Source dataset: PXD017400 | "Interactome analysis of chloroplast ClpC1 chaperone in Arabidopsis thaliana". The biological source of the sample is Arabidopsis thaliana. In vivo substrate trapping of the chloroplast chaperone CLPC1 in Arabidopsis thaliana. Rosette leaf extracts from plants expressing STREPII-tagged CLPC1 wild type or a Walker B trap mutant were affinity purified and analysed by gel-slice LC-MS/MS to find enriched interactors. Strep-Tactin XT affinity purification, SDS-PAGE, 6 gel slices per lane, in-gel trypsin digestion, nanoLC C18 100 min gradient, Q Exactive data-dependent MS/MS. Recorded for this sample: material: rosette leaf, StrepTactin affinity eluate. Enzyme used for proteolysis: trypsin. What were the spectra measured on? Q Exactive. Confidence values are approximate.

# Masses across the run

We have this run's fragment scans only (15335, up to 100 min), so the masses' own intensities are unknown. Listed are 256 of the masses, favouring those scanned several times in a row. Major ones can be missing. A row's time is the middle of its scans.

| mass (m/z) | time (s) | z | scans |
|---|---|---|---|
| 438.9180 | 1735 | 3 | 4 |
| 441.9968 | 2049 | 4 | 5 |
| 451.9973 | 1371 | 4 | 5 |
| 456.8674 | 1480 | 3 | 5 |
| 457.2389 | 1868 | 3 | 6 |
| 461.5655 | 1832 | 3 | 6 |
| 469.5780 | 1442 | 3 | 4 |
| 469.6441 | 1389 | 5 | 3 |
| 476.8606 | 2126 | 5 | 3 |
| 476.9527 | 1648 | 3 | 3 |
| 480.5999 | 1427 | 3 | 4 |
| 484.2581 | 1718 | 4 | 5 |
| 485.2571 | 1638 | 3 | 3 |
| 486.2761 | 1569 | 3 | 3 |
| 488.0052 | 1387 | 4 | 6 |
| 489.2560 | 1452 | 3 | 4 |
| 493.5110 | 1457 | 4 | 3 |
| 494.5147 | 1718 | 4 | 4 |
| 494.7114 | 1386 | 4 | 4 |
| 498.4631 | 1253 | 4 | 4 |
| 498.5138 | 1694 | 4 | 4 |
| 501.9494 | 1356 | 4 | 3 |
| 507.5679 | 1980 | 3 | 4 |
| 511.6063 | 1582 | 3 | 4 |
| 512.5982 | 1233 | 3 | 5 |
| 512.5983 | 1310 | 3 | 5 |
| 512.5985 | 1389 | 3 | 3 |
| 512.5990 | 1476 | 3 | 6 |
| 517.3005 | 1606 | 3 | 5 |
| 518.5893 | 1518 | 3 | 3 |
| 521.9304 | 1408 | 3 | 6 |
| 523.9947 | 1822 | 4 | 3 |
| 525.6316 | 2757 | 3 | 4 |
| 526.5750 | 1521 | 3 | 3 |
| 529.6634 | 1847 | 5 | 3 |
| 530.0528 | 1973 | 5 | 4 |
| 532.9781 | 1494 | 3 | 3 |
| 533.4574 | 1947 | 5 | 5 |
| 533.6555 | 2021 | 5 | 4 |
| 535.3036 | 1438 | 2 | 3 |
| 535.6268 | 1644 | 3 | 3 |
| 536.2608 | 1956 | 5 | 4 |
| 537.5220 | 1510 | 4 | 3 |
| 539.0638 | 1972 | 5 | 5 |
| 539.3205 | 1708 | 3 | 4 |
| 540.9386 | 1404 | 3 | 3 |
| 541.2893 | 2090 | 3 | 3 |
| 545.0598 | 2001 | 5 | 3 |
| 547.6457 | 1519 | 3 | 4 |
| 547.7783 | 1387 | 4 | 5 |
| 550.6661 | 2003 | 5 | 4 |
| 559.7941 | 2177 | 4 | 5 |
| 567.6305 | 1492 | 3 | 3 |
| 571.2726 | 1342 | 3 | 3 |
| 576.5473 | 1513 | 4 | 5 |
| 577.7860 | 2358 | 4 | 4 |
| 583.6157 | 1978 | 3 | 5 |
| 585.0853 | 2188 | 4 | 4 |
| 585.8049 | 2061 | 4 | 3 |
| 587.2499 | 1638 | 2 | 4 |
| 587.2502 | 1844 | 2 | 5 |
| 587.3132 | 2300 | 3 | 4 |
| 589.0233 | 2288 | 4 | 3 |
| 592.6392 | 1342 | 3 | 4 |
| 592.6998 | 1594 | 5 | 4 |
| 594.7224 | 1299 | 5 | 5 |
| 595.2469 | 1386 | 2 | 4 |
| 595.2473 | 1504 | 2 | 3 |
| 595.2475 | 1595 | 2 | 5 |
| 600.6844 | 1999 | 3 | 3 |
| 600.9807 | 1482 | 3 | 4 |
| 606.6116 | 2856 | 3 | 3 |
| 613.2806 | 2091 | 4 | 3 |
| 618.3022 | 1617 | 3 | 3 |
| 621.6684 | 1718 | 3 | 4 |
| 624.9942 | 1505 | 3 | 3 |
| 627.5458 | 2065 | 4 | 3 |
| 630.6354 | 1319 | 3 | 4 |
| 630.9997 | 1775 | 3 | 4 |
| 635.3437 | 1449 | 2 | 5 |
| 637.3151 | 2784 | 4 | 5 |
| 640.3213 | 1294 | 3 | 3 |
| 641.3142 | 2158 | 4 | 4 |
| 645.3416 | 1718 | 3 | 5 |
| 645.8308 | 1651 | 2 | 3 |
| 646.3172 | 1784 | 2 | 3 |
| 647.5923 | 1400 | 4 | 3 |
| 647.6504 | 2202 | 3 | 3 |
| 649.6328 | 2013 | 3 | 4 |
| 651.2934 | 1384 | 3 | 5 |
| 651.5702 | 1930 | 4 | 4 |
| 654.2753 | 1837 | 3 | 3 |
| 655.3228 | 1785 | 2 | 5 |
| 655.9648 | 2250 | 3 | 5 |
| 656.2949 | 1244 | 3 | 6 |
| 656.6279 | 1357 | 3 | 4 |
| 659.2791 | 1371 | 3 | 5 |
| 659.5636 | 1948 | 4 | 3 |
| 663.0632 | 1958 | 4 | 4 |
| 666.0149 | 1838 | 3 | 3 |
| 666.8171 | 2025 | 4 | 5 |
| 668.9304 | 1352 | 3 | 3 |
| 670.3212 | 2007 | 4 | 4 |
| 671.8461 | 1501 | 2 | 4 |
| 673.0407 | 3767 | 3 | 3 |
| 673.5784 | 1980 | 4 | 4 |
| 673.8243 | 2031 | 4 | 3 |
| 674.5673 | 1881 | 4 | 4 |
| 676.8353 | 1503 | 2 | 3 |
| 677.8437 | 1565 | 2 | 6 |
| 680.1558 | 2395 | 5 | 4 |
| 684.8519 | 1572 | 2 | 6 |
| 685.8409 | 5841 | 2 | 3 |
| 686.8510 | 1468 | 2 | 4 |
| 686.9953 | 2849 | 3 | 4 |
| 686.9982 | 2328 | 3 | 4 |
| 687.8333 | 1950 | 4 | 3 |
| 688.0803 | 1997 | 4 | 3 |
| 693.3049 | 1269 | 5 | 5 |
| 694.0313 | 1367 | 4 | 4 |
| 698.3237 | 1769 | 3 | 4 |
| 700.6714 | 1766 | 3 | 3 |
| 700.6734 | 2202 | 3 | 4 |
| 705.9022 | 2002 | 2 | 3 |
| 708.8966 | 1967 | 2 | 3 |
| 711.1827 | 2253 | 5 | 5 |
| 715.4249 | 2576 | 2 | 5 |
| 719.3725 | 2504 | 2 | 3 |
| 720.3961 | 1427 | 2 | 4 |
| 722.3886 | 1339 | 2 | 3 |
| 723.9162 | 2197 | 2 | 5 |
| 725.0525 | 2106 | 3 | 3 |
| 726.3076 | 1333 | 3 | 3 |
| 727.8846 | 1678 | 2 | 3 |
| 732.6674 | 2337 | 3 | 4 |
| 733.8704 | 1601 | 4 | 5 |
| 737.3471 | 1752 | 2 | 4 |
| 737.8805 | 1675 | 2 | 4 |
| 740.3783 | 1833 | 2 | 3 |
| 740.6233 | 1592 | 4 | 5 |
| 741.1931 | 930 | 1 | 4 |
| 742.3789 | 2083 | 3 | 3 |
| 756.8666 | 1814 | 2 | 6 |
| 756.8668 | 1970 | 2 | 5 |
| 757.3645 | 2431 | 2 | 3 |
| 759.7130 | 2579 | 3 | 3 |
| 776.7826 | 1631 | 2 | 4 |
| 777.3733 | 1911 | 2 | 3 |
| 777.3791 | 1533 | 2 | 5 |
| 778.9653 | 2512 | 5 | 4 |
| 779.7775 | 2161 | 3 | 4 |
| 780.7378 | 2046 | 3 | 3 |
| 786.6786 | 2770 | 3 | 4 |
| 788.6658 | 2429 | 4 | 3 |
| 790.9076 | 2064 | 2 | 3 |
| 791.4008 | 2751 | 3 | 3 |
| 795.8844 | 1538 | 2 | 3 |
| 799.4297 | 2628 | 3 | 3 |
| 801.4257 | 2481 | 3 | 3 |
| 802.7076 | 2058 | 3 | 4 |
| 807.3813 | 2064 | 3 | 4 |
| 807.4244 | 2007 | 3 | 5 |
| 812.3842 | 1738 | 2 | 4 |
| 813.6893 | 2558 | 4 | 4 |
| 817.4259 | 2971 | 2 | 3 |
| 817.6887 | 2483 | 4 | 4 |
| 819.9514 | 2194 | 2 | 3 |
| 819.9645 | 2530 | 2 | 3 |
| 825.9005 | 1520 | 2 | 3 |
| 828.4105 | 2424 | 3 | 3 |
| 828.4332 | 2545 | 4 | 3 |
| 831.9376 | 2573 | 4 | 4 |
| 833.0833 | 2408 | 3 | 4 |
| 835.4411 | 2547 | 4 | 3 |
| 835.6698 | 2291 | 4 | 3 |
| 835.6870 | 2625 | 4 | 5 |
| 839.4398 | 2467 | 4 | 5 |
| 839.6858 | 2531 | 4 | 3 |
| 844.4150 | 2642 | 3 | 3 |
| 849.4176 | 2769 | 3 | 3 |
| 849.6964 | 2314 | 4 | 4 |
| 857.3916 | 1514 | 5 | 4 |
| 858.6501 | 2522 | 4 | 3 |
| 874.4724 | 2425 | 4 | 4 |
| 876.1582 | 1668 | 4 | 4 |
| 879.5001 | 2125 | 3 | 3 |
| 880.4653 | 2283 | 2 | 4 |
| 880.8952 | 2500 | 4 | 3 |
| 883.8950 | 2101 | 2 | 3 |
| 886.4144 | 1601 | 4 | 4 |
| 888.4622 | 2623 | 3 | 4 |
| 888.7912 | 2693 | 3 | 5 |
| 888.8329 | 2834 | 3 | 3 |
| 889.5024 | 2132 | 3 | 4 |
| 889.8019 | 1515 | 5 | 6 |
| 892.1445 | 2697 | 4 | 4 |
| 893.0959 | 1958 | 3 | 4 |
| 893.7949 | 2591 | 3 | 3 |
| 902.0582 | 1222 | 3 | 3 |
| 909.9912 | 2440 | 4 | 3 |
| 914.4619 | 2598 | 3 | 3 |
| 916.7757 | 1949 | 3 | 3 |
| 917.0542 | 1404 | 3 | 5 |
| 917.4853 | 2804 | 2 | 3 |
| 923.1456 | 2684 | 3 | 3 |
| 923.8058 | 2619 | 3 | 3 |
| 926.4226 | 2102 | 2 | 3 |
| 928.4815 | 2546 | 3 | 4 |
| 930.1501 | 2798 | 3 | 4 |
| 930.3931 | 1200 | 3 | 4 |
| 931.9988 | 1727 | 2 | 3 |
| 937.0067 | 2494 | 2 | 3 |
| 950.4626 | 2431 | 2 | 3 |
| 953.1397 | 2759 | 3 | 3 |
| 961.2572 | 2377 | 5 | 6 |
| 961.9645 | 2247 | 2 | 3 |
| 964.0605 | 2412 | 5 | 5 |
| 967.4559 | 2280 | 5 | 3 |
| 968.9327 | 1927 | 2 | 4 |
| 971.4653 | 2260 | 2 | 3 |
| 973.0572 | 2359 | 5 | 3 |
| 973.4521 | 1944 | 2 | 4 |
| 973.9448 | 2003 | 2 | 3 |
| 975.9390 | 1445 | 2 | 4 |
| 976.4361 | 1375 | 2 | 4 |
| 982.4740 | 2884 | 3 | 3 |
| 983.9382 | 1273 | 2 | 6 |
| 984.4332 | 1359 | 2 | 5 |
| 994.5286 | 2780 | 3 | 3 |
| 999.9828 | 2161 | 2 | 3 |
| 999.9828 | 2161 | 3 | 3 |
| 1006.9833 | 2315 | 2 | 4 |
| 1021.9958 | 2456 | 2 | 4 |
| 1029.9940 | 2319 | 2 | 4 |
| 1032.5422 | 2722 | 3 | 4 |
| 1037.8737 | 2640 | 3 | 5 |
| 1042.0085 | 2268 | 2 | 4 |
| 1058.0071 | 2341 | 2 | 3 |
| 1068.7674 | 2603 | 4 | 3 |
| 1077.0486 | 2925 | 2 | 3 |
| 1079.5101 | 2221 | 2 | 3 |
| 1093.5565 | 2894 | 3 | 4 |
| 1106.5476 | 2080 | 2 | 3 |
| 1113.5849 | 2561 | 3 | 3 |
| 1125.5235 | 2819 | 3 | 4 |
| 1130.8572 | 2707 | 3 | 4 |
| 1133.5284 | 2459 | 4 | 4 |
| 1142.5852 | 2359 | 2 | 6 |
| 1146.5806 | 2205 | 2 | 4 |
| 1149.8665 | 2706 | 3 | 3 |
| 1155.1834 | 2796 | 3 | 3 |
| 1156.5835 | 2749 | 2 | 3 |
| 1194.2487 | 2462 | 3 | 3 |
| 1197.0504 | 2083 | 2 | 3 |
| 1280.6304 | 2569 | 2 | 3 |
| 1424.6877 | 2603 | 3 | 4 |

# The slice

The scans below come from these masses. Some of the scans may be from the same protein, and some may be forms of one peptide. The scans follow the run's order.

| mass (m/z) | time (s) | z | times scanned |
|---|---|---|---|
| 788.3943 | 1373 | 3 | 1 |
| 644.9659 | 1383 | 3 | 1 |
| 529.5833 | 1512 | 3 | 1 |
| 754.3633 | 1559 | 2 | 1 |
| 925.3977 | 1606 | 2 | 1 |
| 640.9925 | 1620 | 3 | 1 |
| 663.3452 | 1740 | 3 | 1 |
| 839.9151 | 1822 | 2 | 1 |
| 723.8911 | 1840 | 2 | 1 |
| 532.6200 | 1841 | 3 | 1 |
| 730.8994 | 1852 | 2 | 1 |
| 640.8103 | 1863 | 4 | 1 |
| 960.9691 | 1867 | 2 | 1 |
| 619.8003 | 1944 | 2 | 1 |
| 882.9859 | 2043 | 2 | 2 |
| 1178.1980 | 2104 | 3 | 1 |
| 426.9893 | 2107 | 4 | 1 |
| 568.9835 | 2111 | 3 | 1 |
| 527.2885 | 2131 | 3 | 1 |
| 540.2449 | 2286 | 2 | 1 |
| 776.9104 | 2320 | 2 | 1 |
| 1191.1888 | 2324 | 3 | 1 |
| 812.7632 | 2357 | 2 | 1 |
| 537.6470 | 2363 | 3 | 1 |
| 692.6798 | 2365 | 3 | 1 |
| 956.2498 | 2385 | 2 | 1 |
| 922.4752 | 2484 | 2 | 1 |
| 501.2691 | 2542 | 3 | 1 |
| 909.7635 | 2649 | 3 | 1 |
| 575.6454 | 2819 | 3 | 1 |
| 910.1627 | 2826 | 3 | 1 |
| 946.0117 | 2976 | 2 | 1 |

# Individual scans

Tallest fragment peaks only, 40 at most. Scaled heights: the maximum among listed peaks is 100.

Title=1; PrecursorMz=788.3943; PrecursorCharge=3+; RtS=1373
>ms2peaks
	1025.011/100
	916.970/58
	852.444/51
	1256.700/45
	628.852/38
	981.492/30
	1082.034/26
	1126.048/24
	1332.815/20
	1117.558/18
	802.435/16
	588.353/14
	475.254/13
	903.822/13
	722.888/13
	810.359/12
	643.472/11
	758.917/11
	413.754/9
Annotation: 475.254: y(5); 588.353: y(6) +I; 1256.700: y(12); 628.852: y(12)²⁺; 722.888: y(14)²⁺ +ST; 852.444: y(17)²⁺ +TSA; 916.970: y(18)²⁺ +E; 981.492: y(19)²⁺ +E; 1025.011: y(20)²⁺ +S; 1082.034: y(21)²⁺ +N
Candidates:
1) LSNSEETSASTPTKENVIASAAR, strong, 90%
Protein: Leucine-rich repeat protein contains similarity to elicitor-inducible receptor EIR (Q9LUQ2)

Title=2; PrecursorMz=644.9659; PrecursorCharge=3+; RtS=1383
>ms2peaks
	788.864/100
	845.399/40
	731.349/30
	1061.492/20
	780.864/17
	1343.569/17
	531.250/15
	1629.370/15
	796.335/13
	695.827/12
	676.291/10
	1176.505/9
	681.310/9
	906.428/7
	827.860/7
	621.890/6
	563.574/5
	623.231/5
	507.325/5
Annotation: 681.310: y(6); 796.335: y(7) +N(deam); 1061.492: y(9) +HK; 531.250: y(9)²⁺; 1176.505: y(10) +D; 695.827: y(12)²⁺ +TI; 731.349: y(13)²⁺ +A; 788.864: y(14)²⁺ +D; 845.399: y(15)²⁺ +I; 906.428: y(8)-H2O
Candidates:
1) DGAIDATIDHKN(deam)GC(cam)MVSK, strong, 90%
Protein: 26S proteasome non-ATPase regulatory subunit 3 homolog A (RPN3A, Q9LNU4) (or a close relative)

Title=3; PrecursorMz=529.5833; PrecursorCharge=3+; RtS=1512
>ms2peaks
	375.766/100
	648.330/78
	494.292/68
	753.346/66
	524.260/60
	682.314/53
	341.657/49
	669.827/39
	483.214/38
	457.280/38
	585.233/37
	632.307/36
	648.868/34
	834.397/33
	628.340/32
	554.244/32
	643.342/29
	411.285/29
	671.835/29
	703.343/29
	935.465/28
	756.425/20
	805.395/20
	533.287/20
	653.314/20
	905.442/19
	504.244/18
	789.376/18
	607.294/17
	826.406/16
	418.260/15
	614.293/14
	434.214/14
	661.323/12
Annotation: 418.260: y(4); 533.287: y(5) +D; 648.330: y(6) +D; 834.397: y(7) +W; 905.442: y(8) +A; 669.827: y(12)²⁺; 483.214: b(4); 554.244: b(5) +A; 682.314: b(6) +Q; 341.657: b(6)²⁺; 753.346: b(7) +A; 585.233: b(10)²⁺ +WDD; 661.323: y(12)-NH3²⁺; 434.214: PHAQ internal
Candidates:
1) (pyro)-QHPHAQAWDDALSK, very strong, 99%
Protein: Phosphomethylpyrimidine synthase, chloroplastic (THIC, O82392)

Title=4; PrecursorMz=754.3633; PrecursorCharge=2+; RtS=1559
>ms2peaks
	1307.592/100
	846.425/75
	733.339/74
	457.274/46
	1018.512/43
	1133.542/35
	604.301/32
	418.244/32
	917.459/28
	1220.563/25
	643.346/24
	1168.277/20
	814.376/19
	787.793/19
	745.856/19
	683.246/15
Annotation: 418.244: y(4); 604.301: y(6) +AD; 733.339: y(7) +E; 846.425: y(8) +L; 917.459: y(9) +A; 1018.512: y(10) +T; 1133.542: y(11) +D; 1220.563: y(12) +S; 1307.592: y(13) +S; 745.856: p-NH3²⁺
Candidates:
1) SLSSDTALEADGVSR, very strong, 99%
Protein: Anthranilate phosphoribosyltransferase (At1g70570, F4I5H7)

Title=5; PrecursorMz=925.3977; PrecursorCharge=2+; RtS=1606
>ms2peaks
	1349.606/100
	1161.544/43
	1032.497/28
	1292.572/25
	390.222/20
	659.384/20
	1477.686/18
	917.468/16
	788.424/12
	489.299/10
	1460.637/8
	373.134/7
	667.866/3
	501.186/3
Annotation: 659.384: y(6); 788.424: y(7) +E; 917.468: y(8) +E; 1032.497: y(9) +D; 1161.544: y(10) +E; 1292.572: y(11) +M; 1349.606: y(12) +G; 1477.686: y(13) +Q; 373.134: b(4); 501.186: b(5) +Q; 1460.637: y(13)-NH3
Candidates:
1) GADEQGMEDEEGLVSQR, very strong, 99%
Protein: Coronatine-insensitive protein 1 (COI1, O04197)

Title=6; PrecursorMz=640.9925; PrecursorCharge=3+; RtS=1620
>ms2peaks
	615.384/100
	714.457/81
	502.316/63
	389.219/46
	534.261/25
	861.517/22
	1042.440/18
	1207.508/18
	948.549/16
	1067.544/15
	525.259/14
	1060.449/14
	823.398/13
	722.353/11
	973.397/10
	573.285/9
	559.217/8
Annotation: 389.219: y(3) +NQK; 615.384: y(5) +IL; 714.457: y(6) +V; 861.517: y(7) +F; 948.549: y(8) +S; 573.285: b(5); 973.397: b(9); 1060.449: b(10) +S; 1207.508: b(11) +F; 1042.440: b(10)-H2O
Candidates:
1) NKVC(cam)AGNDNSFVILNQK, strong, 90%
Protein: T-complex protein 1 subunit zeta 1 (CCT6A, Q9M888)

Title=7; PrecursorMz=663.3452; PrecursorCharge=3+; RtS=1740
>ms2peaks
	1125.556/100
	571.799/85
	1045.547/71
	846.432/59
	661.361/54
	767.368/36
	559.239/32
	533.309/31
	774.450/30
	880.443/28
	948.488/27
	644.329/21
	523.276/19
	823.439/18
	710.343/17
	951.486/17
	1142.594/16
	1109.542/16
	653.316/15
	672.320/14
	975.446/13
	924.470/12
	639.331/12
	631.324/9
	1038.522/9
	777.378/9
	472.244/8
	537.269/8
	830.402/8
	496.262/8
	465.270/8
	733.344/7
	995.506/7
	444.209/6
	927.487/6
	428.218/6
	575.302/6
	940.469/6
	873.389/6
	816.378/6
Annotation: 533.309: y(5); 661.361: y(6) +Q; 774.450: y(7) +L; 948.488: y(8) +C(pam); 1045.547: y(9) +P; 523.276: y(9)²⁺; 1142.594: y(10) +P; 571.799: y(10)²⁺; 733.344: b(6); 846.432: b(7) +L; 472.244: b(8)²⁺ +P; 644.329: y(6)-NH3; 1125.556: y(10)-NH3
Candidates:
1) SQYKPELPPC(pam)LQGTTVR, weak, 40%
Protein: Pyrophosphate--fructose 6-phosphate 1-phosphotransferase subunit alpha 1 (PFP-ALPHA1, Q9SYP2), if the peptide is right

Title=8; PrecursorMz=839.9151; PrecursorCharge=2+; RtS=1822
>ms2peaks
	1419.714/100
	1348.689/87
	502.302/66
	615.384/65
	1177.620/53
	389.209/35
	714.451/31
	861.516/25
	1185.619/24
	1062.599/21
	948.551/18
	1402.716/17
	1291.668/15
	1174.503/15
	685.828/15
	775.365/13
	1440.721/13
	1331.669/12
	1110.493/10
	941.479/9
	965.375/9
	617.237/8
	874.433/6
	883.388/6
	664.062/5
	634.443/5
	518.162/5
Compared with scan 6, the neutral mass is about 242.14 Da lighter. Shared peaks include scan 6's y(3), y(5), y(6), y(7) and y(8). Moved by the same mass: that scan's b(11) to 965.375 (b(9) here).
Annotation: 389.209: y(3) +NQK; 502.302: y(4) +L; 615.384: y(5) +I; 714.451: y(6) +V; 861.516: y(7) +F; 948.551: y(8) +S; 1062.599: y(9) +N; 1177.620: y(10) +D; 1291.668: y(11) +N; 1348.689: y(12) +G; 1419.714: y(13) +A; 617.237: b(6); 965.375: b(9) +NSF; 1331.669: y(12)-NH3; 1402.716: y(13)-NH3
Candidates:
1) VC(cam)AGNDNSFVILNQK, very strong, 99%
Protein: T-complex protein 1 subunit zeta 1 (CCT6A, Q9M888)

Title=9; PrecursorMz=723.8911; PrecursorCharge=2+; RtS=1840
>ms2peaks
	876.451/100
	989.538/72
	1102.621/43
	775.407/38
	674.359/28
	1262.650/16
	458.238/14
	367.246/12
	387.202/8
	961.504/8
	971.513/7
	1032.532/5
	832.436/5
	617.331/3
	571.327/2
Annotation: 617.331: y(5); 674.359: y(6) +G; 775.407: y(7) +T; 876.451: y(8) +T; 989.538: y(9) +L; 1102.621: y(10) +L; 1262.650: y(11) +C(cam); 458.238: b(4); 571.327: b(5) +L
Candidates:
1) ALC(cam)LLTTGQNVTR, very strong, 99%
Protein: Selenoprotein O (AXX17_At5g12450, A0A178U9F5)

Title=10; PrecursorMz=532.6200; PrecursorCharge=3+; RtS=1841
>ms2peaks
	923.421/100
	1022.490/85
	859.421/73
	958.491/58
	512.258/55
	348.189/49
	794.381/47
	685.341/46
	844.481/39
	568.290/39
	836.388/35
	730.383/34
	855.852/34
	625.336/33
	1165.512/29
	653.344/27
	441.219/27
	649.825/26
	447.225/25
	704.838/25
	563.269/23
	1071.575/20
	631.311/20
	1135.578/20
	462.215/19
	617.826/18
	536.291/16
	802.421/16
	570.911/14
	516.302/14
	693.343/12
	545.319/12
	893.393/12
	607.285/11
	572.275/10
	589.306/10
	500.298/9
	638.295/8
Annotation: 794.381: y(6); 923.421: y(7) +E; 462.215: y(7)²⁺; 1022.490: y(8) +V; 1135.578: y(9) +L; 568.290: y(9)²⁺; 649.825: y(10)²⁺ +Y; 685.341: y(11)²⁺ +A; 730.383: y(6)-CH4SO; 859.421: y(7)-CH4SO; 958.491: y(8)-CH4SO; 1071.575: y(9)-CH4SO; 536.291: y(9)-CH4SO²⁺; 617.826: y(10)-CH4SO²⁺; 653.344: y(11)-CH4SO²⁺; 348.189: LAY internal
Candidates:
1) LLAYLVETEM(ox)NKR, very strong, 99%
Protein: Pyrophosphate--fructose 6-phosphate 1-phosphotransferase subunit alpha 1 (PFP-ALPHA1, Q9SYP2) (or a close relative)
Further peaks fit a co-eluting peptide: HRGPDWSGLHC(cam)YEDC(cam)YLAHER, charge 5, m/z 532.43; its peaks: 441.219: y(3); 512.258: y(4); 563.269: b(5); 625.336: y(5); 893.393: b(8)

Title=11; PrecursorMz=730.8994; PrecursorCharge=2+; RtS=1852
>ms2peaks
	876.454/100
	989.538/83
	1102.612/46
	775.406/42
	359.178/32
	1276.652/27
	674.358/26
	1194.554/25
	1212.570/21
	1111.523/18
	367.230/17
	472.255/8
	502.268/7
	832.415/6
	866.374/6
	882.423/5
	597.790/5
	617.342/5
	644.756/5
Relative to scan 9, this peptide measures about 14.02 Da heavier. The peaks in common include that scan's y(5), y(6), y(7), y(8), y(9) and y(10). Moved by the same mass: scan 9's b(4) to 472.255, y(11) to 1276.652.
Annotation: 617.342: y(5); 674.358: y(6) +G; 775.406: y(7) +T; 876.454: y(8) +T; 989.538: y(9) +L; 1102.612: y(10) +L; 1276.652: y(11) +C(pam); 359.178: b(3) +ALC(pam); 472.255: b(4) +L; 502.268: C(pam)LLT internal
Candidates:
1) ALC(pam)LLTTGQNVTR, strong, 90%
Protein: Selenoprotein O (AXX17_At5g12450, A0A178U9F5)

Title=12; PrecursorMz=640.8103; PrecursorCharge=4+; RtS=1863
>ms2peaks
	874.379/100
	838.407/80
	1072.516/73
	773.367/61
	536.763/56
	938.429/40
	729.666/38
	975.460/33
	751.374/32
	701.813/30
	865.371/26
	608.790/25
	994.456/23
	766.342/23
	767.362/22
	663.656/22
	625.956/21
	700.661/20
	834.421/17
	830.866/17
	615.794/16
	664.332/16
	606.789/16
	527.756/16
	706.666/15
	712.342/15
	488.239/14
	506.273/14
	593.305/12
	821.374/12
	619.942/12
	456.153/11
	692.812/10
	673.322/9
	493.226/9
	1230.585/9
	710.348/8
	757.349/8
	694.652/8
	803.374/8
Annotation: 506.273: y(4); 593.305: y(5) +S; 664.332: y(6) +A; 751.374: y(7) +S; 838.407: y(8) +S; 975.460: y(9) +H; 488.239: y(9)²⁺; 1072.516: y(10) +P; 536.763: y(10)²⁺; 1230.585: y(12) +GT; 615.794: y(12)²⁺; 701.813: y(14)²⁺ +GD; 766.342: y(15)²⁺ +E; 830.866: y(16)²⁺ +E; 874.379: y(17)²⁺ +S; 938.429: y(18)²⁺ +K; 625.956: y(18)³⁺; 663.656: y(19)³⁺ +L; 706.666: y(20)³⁺ +E; 773.367: y(22)³⁺ +LS; 821.374: y(8)-NH3; 527.756: y(10)-H2O²⁺; 606.789: y(12)-H2O²⁺; 692.812: y(14)-H2O²⁺; 865.371: y(17)-H2O²⁺
Candidates:
1) ELLSELKSEEGDGTPHSSASPFSR, very strong, 99%
Protein: Protein HLB1 (HLB1, Q9FHY8)

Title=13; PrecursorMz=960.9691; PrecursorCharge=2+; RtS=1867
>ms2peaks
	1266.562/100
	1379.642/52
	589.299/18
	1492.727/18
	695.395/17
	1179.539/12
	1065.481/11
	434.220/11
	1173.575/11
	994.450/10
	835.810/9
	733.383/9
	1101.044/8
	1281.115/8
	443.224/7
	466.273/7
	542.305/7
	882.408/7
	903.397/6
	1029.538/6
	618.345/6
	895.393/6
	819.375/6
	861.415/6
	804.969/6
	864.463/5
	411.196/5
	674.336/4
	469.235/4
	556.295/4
Annotation: 434.220: y(4); 618.345: y(6) +AL; 733.383: y(7) +D; 994.450: y(9) +C(cam)T; 1065.481: y(10) +A; 1179.539: y(11) +N; 1266.562: y(12) +S; 1379.642: y(13) +I; 1492.727: y(14) +L; 411.196: b(4)-H2O; 443.224: NSQL internal
Candidates:
1) VNSQLISNAC(cam)TDALSAEK, very strong, 99%
Protein: Pyrophosphate--fructose 6-phosphate 1-phosphotransferase subunit alpha 1 (PFP-ALPHA1, Q9SYP2)

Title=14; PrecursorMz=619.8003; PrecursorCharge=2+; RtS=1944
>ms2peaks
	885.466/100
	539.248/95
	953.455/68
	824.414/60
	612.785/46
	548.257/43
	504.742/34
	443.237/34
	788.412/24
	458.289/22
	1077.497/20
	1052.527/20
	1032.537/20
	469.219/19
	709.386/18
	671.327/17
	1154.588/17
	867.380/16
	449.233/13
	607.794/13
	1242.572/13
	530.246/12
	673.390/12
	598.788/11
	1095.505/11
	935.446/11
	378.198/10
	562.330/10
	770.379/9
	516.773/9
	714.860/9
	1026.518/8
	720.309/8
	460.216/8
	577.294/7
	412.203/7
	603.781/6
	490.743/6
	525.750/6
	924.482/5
Annotation: 378.198: y(4); 449.233: y(5) +A; 709.386: y(7) +FL; 824.414: y(8) +D; 953.455: y(9) +E; 1052.527: y(10) +V; 935.446: y(9)-H2O
Candidates:
1) ADVEDFLASGSK, very strong, 99%
Protein: Dihydrolipoyllysine-residue acetyltransferase component 2 of pyruvate dehydrogenase complex, mitochondrial (At3g13930, Q8RWN9)

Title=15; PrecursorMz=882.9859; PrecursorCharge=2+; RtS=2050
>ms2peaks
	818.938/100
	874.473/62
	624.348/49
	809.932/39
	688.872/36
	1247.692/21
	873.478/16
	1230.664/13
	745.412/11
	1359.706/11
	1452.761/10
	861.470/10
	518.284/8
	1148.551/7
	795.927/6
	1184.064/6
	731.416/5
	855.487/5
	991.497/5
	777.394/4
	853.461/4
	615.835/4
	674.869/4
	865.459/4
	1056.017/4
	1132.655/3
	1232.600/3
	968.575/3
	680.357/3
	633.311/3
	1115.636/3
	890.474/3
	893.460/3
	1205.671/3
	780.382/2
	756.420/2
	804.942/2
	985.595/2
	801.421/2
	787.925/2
Annotation: 518.284: y(4); 633.311: y(5) +D; 780.382: y(6) +F; 893.460: y(7) +L; 1452.761: y(12); 804.942: y(13)²⁺ +R; 985.595: b(8); 1132.655: b(9) +F; 1247.692: b(10) +D; 624.348: b(10)²⁺; 688.872: b(11)²⁺ +E; 745.412: b(12)²⁺ +I; 809.932: b(13)²⁺ +E; 795.927: y(13)-H2O²⁺; 756.420: b(6)-NH3; 855.487: b(7)-NH3; 968.575: b(8)-NH3; 1115.636: b(9)-NH3; 1230.664: b(10)-NH3; 615.835: b(10)-NH3²⁺; 1359.706: b(11)-NH3; 680.357: b(11)-NH3²⁺; 801.421: b(13)-NH3²⁺; 874.473: p-NH3²⁺
Candidates:
1) RRPYTVVLFDEIEK, strong, 85%
Protein: Chaperone protein ClpC1, chloroplastic (CLPC1, Q9FI56)

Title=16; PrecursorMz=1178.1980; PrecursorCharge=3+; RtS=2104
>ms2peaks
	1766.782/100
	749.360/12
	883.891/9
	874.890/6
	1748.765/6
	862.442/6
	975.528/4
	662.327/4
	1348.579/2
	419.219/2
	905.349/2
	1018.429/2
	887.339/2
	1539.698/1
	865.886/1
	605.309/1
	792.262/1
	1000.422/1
Annotation: 1766.782: b(15); 883.891: b(15)²⁺; 1748.765: b(15)-H2O; 874.890: b(15)-H2O²⁺
Candidates:
1) AMKEIVNC(cam)SEQEIYAMLVEC(cam)NMNADEAITR, weak, 50%
Protein: Serine/Threonine-kinase, putative (DUF1296) (MPL12.18, A0A1P8BEK3), if the peptide is right

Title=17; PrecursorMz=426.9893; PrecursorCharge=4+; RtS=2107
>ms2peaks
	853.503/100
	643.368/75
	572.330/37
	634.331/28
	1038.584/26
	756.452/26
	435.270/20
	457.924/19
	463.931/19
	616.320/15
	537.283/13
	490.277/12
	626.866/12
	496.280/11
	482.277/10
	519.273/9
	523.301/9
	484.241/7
Annotation: 435.270: y(3) +FLR; 572.330: y(4) +H; 643.368: y(5) +A; 756.452: y(6) +L; 853.503: y(7) +P; 1038.584: y(9) +GQ; 626.866: y(11)²⁺ +TL; 463.931: y(12)³⁺ +H; 496.280: y(13)³⁺ +P; 634.331: PHTLGQ internal
Candidates:
1) AFPHTLGQPLAHFLR, very strong, 99%
Protein: Pyrophosphate--fructose 6-phosphate 1-phosphotransferase subunit alpha 1 (PFP-ALPHA1, Q9SYP2) (or a close relative)

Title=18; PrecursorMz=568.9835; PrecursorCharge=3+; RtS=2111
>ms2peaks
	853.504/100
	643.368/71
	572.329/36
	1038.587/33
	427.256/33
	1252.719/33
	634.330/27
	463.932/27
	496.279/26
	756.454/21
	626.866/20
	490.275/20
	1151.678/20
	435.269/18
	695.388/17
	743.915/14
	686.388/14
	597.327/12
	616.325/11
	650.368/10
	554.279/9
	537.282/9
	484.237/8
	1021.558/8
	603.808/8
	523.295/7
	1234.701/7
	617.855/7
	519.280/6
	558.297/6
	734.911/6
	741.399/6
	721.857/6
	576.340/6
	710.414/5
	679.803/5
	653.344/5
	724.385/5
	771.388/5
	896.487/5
Same neutral mass as scan 17, at another charge and at about the same time. Shared peaks include that scan's y(4), y(5), y(6), y(7), y(9), y(11)²⁺, y(12)³⁺ and y(13)³⁺.
Annotation: 435.269: y(3) +FLR; 572.329: y(4) +H; 643.368: y(5) +A; 756.454: y(6) +L; 853.504: y(7) +P; 427.256: y(7)²⁺; 1038.587: y(9) +GQ; 1151.678: y(10) +L; 576.340: y(10)²⁺; 1252.719: y(11) +T; 626.866: y(11)²⁺; 695.388: y(12)²⁺ +H; 463.932: y(12)³⁺; 743.915: y(13)²⁺ +P; 496.279: y(13)³⁺; 554.279: b(5); 724.385: b(7) +LG; 1021.558: y(9)-NH3; 1234.701: y(11)-H2O; 617.855: y(11)-H2O²⁺; 686.388: y(12)-H2O²⁺; 734.911: y(13)-H2O²⁺; 558.297: b(11)-H2O²⁺; 634.330: PHTLGQ internal
Candidates:
1) AFPHTLGQPLAHFLR, very strong, 99%
Protein: Pyrophosphate--fructose 6-phosphate 1-phosphotransferase subunit alpha 1 (PFP-ALPHA1, Q9SYP2) (or a close relative)

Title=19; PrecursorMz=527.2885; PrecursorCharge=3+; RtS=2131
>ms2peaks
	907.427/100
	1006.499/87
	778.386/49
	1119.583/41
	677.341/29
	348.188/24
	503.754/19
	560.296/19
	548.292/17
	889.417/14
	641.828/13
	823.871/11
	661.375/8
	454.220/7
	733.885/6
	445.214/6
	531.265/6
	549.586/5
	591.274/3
Compared with scan 10, the neutral mass is about 15.99 Da lighter. Moved by the same mass, divided by the ion's charge: that scan's y(6) to 778.386, y(7) to 907.427, y(7)²⁺ to 454.220, y(8) to 1006.499, y(9) to 1119.583.
Annotation: 548.292: y(4); 677.341: y(5) +E; 778.386: y(6) +T; 907.427: y(7) +E; 454.220: y(7)²⁺; 1006.499: y(8) +V; 503.754: y(8)²⁺; 1119.583: y(9) +L; 560.296: y(9)²⁺; 641.828: y(10)²⁺ +Y; 733.885: y(12)²⁺ +LA; 531.265: y(4)-NH3; 889.417: y(7)-H2O; 445.214: y(7)-H2O²⁺
Candidates:
1) LLAYLVETEMNKR, very strong, 99%
Protein: Pyrophosphate--fructose 6-phosphate 1-phosphotransferase subunit alpha 1 (PFP-ALPHA1, Q9SYP2) (or a close relative)

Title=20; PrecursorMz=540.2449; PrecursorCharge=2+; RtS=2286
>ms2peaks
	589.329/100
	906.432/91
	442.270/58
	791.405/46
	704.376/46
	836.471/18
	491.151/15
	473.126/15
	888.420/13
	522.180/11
Annotation: 442.270: y(4); 704.376: y(6) +DF; 791.405: y(7) +S; 906.432: y(8) +D; 491.151: b(4); 888.420: y(8)-H2O; 473.126: b(4)-H2O
Candidates:
1) (ac)-MDSDFGIPR, very strong, 99%
Protein: Pyrophosphate--fructose 6-phosphate 1-phosphotransferase subunit alpha 1 (PFP-ALPHA1, Q9SYP2) (or a close relative)

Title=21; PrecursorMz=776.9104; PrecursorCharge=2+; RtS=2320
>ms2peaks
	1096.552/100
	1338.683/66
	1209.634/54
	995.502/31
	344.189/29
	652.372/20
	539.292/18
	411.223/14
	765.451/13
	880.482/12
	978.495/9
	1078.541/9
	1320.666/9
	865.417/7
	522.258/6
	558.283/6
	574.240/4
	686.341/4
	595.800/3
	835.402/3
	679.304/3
Annotation: 411.223: y(3) +TYK; 539.292: y(4) +Q; 652.372: y(5) +L; 765.451: y(6) +I; 880.482: y(7) +D; 995.502: y(8) +D; 1096.552: y(9) +T; 1209.634: y(10) +I; 1338.683: y(11) +E; 522.258: y(4)-NH3; 978.495: y(8)-NH3; 1078.541: y(9)-H2O; 1320.666: y(11)-H2O
Candidates:
1) TLEITDDILQTYK, very strong, 98%
Protein: Pyrophosphate--fructose 6-phosphate 1-phosphotransferase subunit alpha 1 (PFP-ALPHA1, Q9SYP2)

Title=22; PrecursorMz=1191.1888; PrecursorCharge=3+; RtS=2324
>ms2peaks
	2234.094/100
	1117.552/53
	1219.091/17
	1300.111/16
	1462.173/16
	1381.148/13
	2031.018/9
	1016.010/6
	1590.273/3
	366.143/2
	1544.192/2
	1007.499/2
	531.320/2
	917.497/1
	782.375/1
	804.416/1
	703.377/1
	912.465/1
Annotation: none made
Candidates: not identified

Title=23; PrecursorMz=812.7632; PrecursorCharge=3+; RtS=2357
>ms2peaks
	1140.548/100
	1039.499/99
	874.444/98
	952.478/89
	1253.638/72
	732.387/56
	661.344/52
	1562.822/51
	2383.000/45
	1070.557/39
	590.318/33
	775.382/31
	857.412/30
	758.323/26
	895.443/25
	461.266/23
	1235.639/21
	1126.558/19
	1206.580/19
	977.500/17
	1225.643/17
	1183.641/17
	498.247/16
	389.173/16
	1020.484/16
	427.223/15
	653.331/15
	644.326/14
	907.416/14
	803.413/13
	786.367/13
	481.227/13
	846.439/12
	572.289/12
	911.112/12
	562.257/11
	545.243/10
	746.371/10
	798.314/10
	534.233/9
Annotation: 461.266: y(4); 590.318: y(5) +E; 661.344: y(6) +A; 732.387: y(7) +A; 895.443: y(8) +Y; 952.478: y(9) +G; 1039.499: y(10) +S; 1140.548: y(11) +T; 1253.638: y(12) +I; 1562.822: y(15) +PVI; 427.223: b(5); 775.382: b(9); 874.444: b(10) +V; 1070.557: b(12) +PV; 1183.641: b(13) +I; 644.326: y(6)-NH3; 562.257: y(11)-NH3²⁺; 1235.639: y(12)-H2O; 857.412: b(10)-NH3; 846.439: a(10)
Candidates:
1) AAVNAAYGGVPVIITSGYAAENISK, very strong, 99%
Protein: Delta-1-pyrroline-5-carboxylate synthase B (P5CSB, P54888)

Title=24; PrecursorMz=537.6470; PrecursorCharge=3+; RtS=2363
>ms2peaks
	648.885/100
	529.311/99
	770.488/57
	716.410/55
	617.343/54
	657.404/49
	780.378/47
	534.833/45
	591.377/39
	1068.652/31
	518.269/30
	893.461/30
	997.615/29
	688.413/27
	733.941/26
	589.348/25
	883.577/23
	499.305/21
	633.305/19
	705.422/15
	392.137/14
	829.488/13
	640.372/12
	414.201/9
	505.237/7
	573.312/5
Annotation: 529.311: y(5); 657.404: y(6) +K; 770.488: y(7) +L; 883.577: y(8) +L; 997.615: y(9) +N; 499.305: y(9)²⁺; 1068.652: y(10) +A; 534.833: y(10)²⁺; 591.377: y(11)²⁺ +I; 648.885: y(12)²⁺ +D; 705.422: y(13)²⁺ +L; 733.941: y(14)²⁺ +G; 640.372: y(6)-NH3; 414.201: DIAN internal
Candidates:
1) GSGLDIANLLKPSLGR, very strong, 99%
Protein: Chaperone protein ClpD, chloroplastic (CLPD, P42762)
Further peaks fit a co-eluting peptide: RPYTVVLFDEIEK, charge 3, m/z 536.96; its peaks: 518.269: b(4); 617.343: b(5); 633.305: y(5); 716.410: b(6); 780.378: y(6); 829.488: b(7); 893.461: y(7)

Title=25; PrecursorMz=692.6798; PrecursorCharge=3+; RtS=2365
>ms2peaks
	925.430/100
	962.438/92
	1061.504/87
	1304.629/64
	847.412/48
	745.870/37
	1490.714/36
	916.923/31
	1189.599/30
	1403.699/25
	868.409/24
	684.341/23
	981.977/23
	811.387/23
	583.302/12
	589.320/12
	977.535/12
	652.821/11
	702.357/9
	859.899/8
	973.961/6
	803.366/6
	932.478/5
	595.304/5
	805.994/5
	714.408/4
Annotation: 583.302: y(4); 684.341: y(5) +T; 847.412: y(6) +Y; 962.438: y(7) +D; 1061.504: y(8) +V; 1189.599: y(9) +K; 595.304: y(9)²⁺; 1304.629: y(10) +D; 652.821: y(10)²⁺; 1403.699: y(11) +V; 702.357: y(11)²⁺; 1490.714: y(12) +S; 745.870: y(12)²⁺; 811.387: y(13)²⁺ +M; 868.409: y(14)²⁺ +N; 925.430: y(15)²⁺ +N; 981.977: y(16)²⁺ +L; 859.899: y(14)-NH3²⁺; 916.923: y(15)-NH3²⁺
Candidates:
1) LLNNMSVDKVDYTNFFR, very strong, 99%
Protein: Selenoprotein O (AXX17_At5g12450, A0A178U9F5)

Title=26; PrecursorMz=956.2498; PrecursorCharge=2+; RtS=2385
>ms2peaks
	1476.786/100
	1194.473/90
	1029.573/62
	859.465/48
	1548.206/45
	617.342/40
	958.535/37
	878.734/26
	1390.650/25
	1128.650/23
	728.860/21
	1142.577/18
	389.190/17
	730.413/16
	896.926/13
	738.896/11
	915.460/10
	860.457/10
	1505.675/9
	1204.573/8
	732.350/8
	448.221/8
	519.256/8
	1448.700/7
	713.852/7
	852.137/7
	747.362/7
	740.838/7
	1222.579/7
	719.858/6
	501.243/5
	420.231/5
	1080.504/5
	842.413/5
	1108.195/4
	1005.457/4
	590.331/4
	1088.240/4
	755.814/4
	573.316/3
Annotation: none made
Candidates: not identified

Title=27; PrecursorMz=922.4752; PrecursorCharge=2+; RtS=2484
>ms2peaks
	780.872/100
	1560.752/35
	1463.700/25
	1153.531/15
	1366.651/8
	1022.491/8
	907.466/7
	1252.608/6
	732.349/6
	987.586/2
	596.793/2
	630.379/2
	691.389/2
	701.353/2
Annotation: 691.389: y(5); 907.466: y(7) +SE; 1022.491: y(8) +D; 1153.531: y(9) +M; 1252.608: y(10) +V; 1366.651: y(11) +N; 1463.700: y(12) +P; 732.349: y(12)²⁺; 1560.752: y(13) +P; 780.872: y(13)²⁺
Candidates:
1) GLLPPNVMDSEQQIFR, very strong, 99%
Protein: NAD-dependent malic enzyme 1, mitochondrial (NAD-ME1, Q9SIU0)

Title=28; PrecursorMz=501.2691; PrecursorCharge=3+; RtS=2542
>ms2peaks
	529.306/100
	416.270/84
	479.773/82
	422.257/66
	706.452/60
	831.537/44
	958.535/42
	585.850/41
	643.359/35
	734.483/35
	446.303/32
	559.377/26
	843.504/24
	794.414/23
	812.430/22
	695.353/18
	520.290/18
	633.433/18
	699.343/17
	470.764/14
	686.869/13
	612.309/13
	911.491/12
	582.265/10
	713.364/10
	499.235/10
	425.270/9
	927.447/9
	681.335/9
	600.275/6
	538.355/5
Annotation: 446.303: y(4); 559.377: y(5) +I; 706.452: y(6) +F; 843.504: y(7) +H; 422.257: y(7)²⁺; 958.535: y(8) +D; 479.773: y(8)²⁺; 529.306: y(9)²⁺ +V; 585.850: y(10)²⁺ +L; 643.359: y(11)²⁺ +D; 686.869: y(12)²⁺ +S; 470.764: y(8)-H2O²⁺
Candidates:
1) ESDLVDHFISLVK, very strong, 99%
Protein: Serine/threonine-protein phosphatase 2A 65 kDa regulatory subunit A beta isoform (PP2AA2, Q38950)

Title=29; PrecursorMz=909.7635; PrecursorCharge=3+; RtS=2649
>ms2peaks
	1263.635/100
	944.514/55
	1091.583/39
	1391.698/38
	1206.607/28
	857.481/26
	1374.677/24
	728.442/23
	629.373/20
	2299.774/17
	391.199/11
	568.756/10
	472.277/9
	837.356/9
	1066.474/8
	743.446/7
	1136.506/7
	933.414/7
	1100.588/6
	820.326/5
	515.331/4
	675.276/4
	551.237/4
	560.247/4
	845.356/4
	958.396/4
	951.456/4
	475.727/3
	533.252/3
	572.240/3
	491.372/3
Annotation: 515.331: y(4); 629.373: y(5) +N; 728.442: y(6) +V; 857.481: y(7) +E; 944.514: y(8) +S; 1091.583: y(9) +F; 1206.607: y(10) +D; 1263.635: y(11) +G; 1391.698: y(12) +Q; 391.199: b(3) +NYL; 837.356: b(7); 1136.506: b(10) +IDA; 1374.677: y(12)-NH3; 820.326: b(7)-NH3; 933.414: b(8)-NH3
Candidates:
1) NYLC(cam)QSAIDAAEQGDFSEVNNLIR, very strong, 99%
Protein: Selenoprotein O (AXX17_At5g12450, A0A178U9F5)

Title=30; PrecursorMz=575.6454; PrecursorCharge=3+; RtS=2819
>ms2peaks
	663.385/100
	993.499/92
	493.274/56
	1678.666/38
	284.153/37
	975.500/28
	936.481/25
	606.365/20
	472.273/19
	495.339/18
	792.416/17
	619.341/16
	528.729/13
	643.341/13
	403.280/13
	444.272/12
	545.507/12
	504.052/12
Annotation: 493.274: y(4); 606.365: y(5) +L; 663.385: y(6) +G; 792.416: y(7) +E; 936.481: y(9) +GS; 993.499: y(10) +G; 472.273: b(5); 619.341: b(6) +F; 975.500: y(10)-H2O
Candidates:
1) STLLGFLGGSEGLFAQK, very strong, 99%
Protein: Pyrophosphate--fructose 6-phosphate 1-phosphotransferase subunit alpha 1 (PFP-ALPHA1, Q9SYP2)

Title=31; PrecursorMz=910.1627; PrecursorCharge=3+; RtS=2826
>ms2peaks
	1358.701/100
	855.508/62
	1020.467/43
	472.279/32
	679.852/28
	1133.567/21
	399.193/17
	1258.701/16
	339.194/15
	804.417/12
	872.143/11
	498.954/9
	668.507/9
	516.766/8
Annotation: 804.417: y(7); 1133.567: y(10) +LSE; 1358.701: y(12) +PQ; 679.852: y(12)²⁺; 855.508: b(8)
Candidates:
1) AGIFKPQIPAFTVPQLSEAMDVLQK, weak, 60%
Protein: Folylpolyglutamate synthase (FPGS2, F4J2K2), if the peptide is right

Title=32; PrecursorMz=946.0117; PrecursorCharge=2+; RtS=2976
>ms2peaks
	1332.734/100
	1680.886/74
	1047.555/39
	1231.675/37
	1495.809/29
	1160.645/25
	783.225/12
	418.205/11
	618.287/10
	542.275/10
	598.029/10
Annotation: 1047.555: y(8); 1160.645: y(9) +L; 1231.675: y(10) +A; 1332.734: y(11) +T; 1495.809: y(12) +Y; 1680.886: y(14) +AN; 618.287: PANYTA internal
Candidates:
1) IPANYTALTPLWFLDR, strong, 90%
Protein: Acetate/butyrate--CoA ligase AAE7, peroxisomal (AAE7, Q8VZF1)

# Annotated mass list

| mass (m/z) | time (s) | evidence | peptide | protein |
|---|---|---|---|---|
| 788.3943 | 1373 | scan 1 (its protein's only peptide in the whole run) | LSNSEETSASTPTKENVIASAAR | Leucine-rich repeat protein contains similarity to elicitor-inducible receptor EIR (Q9LUQ2) (rests on one peptide) |
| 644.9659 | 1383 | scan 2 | DGAIDATIDHKN(deam)GC(cam)MVSK | RPN3A (or a close relative) |
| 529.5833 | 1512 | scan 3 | (pyro)-QHPHAQAWDDALSK | THIC |
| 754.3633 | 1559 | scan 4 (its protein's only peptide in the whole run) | SLSSDTALEADGVSR | Anthranilate phosphoribosyltransferase (F4I5H7) (rests on one peptide) |
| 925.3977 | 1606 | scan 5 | GADEQGMEDEEGLVSQR | COI1 |
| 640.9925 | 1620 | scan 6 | NKVC(cam)AGNDNSFVILNQK | CCT6A |
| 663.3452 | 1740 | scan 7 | SQYKPELPPC(pam)LQGTTVR (only a guess) | PFP-ALPHA1, if the peptide is right |
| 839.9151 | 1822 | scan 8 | VC(cam)AGNDNSFVILNQK | CCT6A |
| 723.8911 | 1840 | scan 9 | ALC(cam)LLTTGQNVTR | Selenoprotein O (A0A178U9F5) |
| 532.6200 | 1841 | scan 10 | LLAYLVETEM(ox)NKR | PFP-ALPHA1 (or a close relative) |
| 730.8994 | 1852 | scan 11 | ALC(pam)LLTTGQNVTR | Selenoprotein O (A0A178U9F5) |
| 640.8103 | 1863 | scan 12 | ELLSELKSEEGDGTPHSSASPFSR | HLB1 |
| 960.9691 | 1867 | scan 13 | VNSQLISNAC(cam)TDALSAEK | PFP-ALPHA1 |
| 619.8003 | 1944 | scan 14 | ADVEDFLASGSK | At3g13930 |
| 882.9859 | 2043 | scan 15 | RRPYTVVLFDEIEK | CLPC1 |
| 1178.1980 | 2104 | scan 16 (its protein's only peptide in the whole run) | AMKEIVNC(cam)SEQEIYAMLVEC(cam)NMNADEAITR (uncertain) | MPL12.18, if the peptide is right (rests on one peptide) |
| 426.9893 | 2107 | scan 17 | AFPHTLGQPLAHFLR | PFP-ALPHA1 (or a close relative) |
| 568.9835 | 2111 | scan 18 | AFPHTLGQPLAHFLR | PFP-ALPHA1 (or a close relative) |
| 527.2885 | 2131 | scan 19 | LLAYLVETEMNKR | PFP-ALPHA1 (or a close relative) |
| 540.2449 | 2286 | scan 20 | (ac)-MDSDFGIPR | PFP-ALPHA1 (or a close relative) |
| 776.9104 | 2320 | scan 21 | TLEITDDILQTYK | PFP-ALPHA1 |
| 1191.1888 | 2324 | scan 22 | not assigned | - |
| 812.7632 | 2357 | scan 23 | AAVNAAYGGVPVIITSGYAAENISK | P5CSB |
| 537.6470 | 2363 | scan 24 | GSGLDIANLLKPSLGR | CLPD |
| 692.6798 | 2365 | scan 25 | LLNNMSVDKVDYTNFFR | Selenoprotein O (A0A178U9F5) |
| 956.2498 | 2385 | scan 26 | not assigned | - |
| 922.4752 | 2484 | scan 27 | GLLPPNVMDSEQQIFR | NAD-ME1 |
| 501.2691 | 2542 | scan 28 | ESDLVDHFISLVK | PP2AA2 |
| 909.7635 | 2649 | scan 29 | NYLC(cam)QSAIDAAEQGDFSEVNNLIR | Selenoprotein O (A0A178U9F5) |
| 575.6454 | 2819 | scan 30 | STLLGFLGGSEGLFAQK | PFP-ALPHA1 |
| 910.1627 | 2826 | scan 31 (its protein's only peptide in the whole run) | AGIFKPQIPAFTVPQLSEAMDVLQK (uncertain) | FPGS2, if the peptide is right (rests on one peptide) |
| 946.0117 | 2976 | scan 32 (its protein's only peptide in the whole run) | IPANYTALTPLWFLDR | AAE7 (rests on one peptide) |

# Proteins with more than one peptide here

- Scans 6 and 8: 2 peptides of T-complex protein 1 subunit zeta 1 (CCT6A, Q9M888). These scans cover residues 282-298 of its 535 residues.
- Scans 9, 11, 25 and 29: 3 peptides of Selenoprotein O (AXX17_At5g12450, A0A178U9F5). These scans cover residues 256-268, 488-504 and 575-598 of its 633 residues.
- Scans 10, 13, 17, 18, 19, 20, 21 and 30: 6 peptides of Pyrophosphate--fructose 6-phosphate 1-phosphotransferase subunit alpha 1 (PFP-ALPHA1, Q9SYP2). These scans cover residues 1-9, 56-70, 119-148, 240-257 and 398-410 of its 614 residues. 3 of the peptides could also come from a close relative. Scan 7 may belong here too.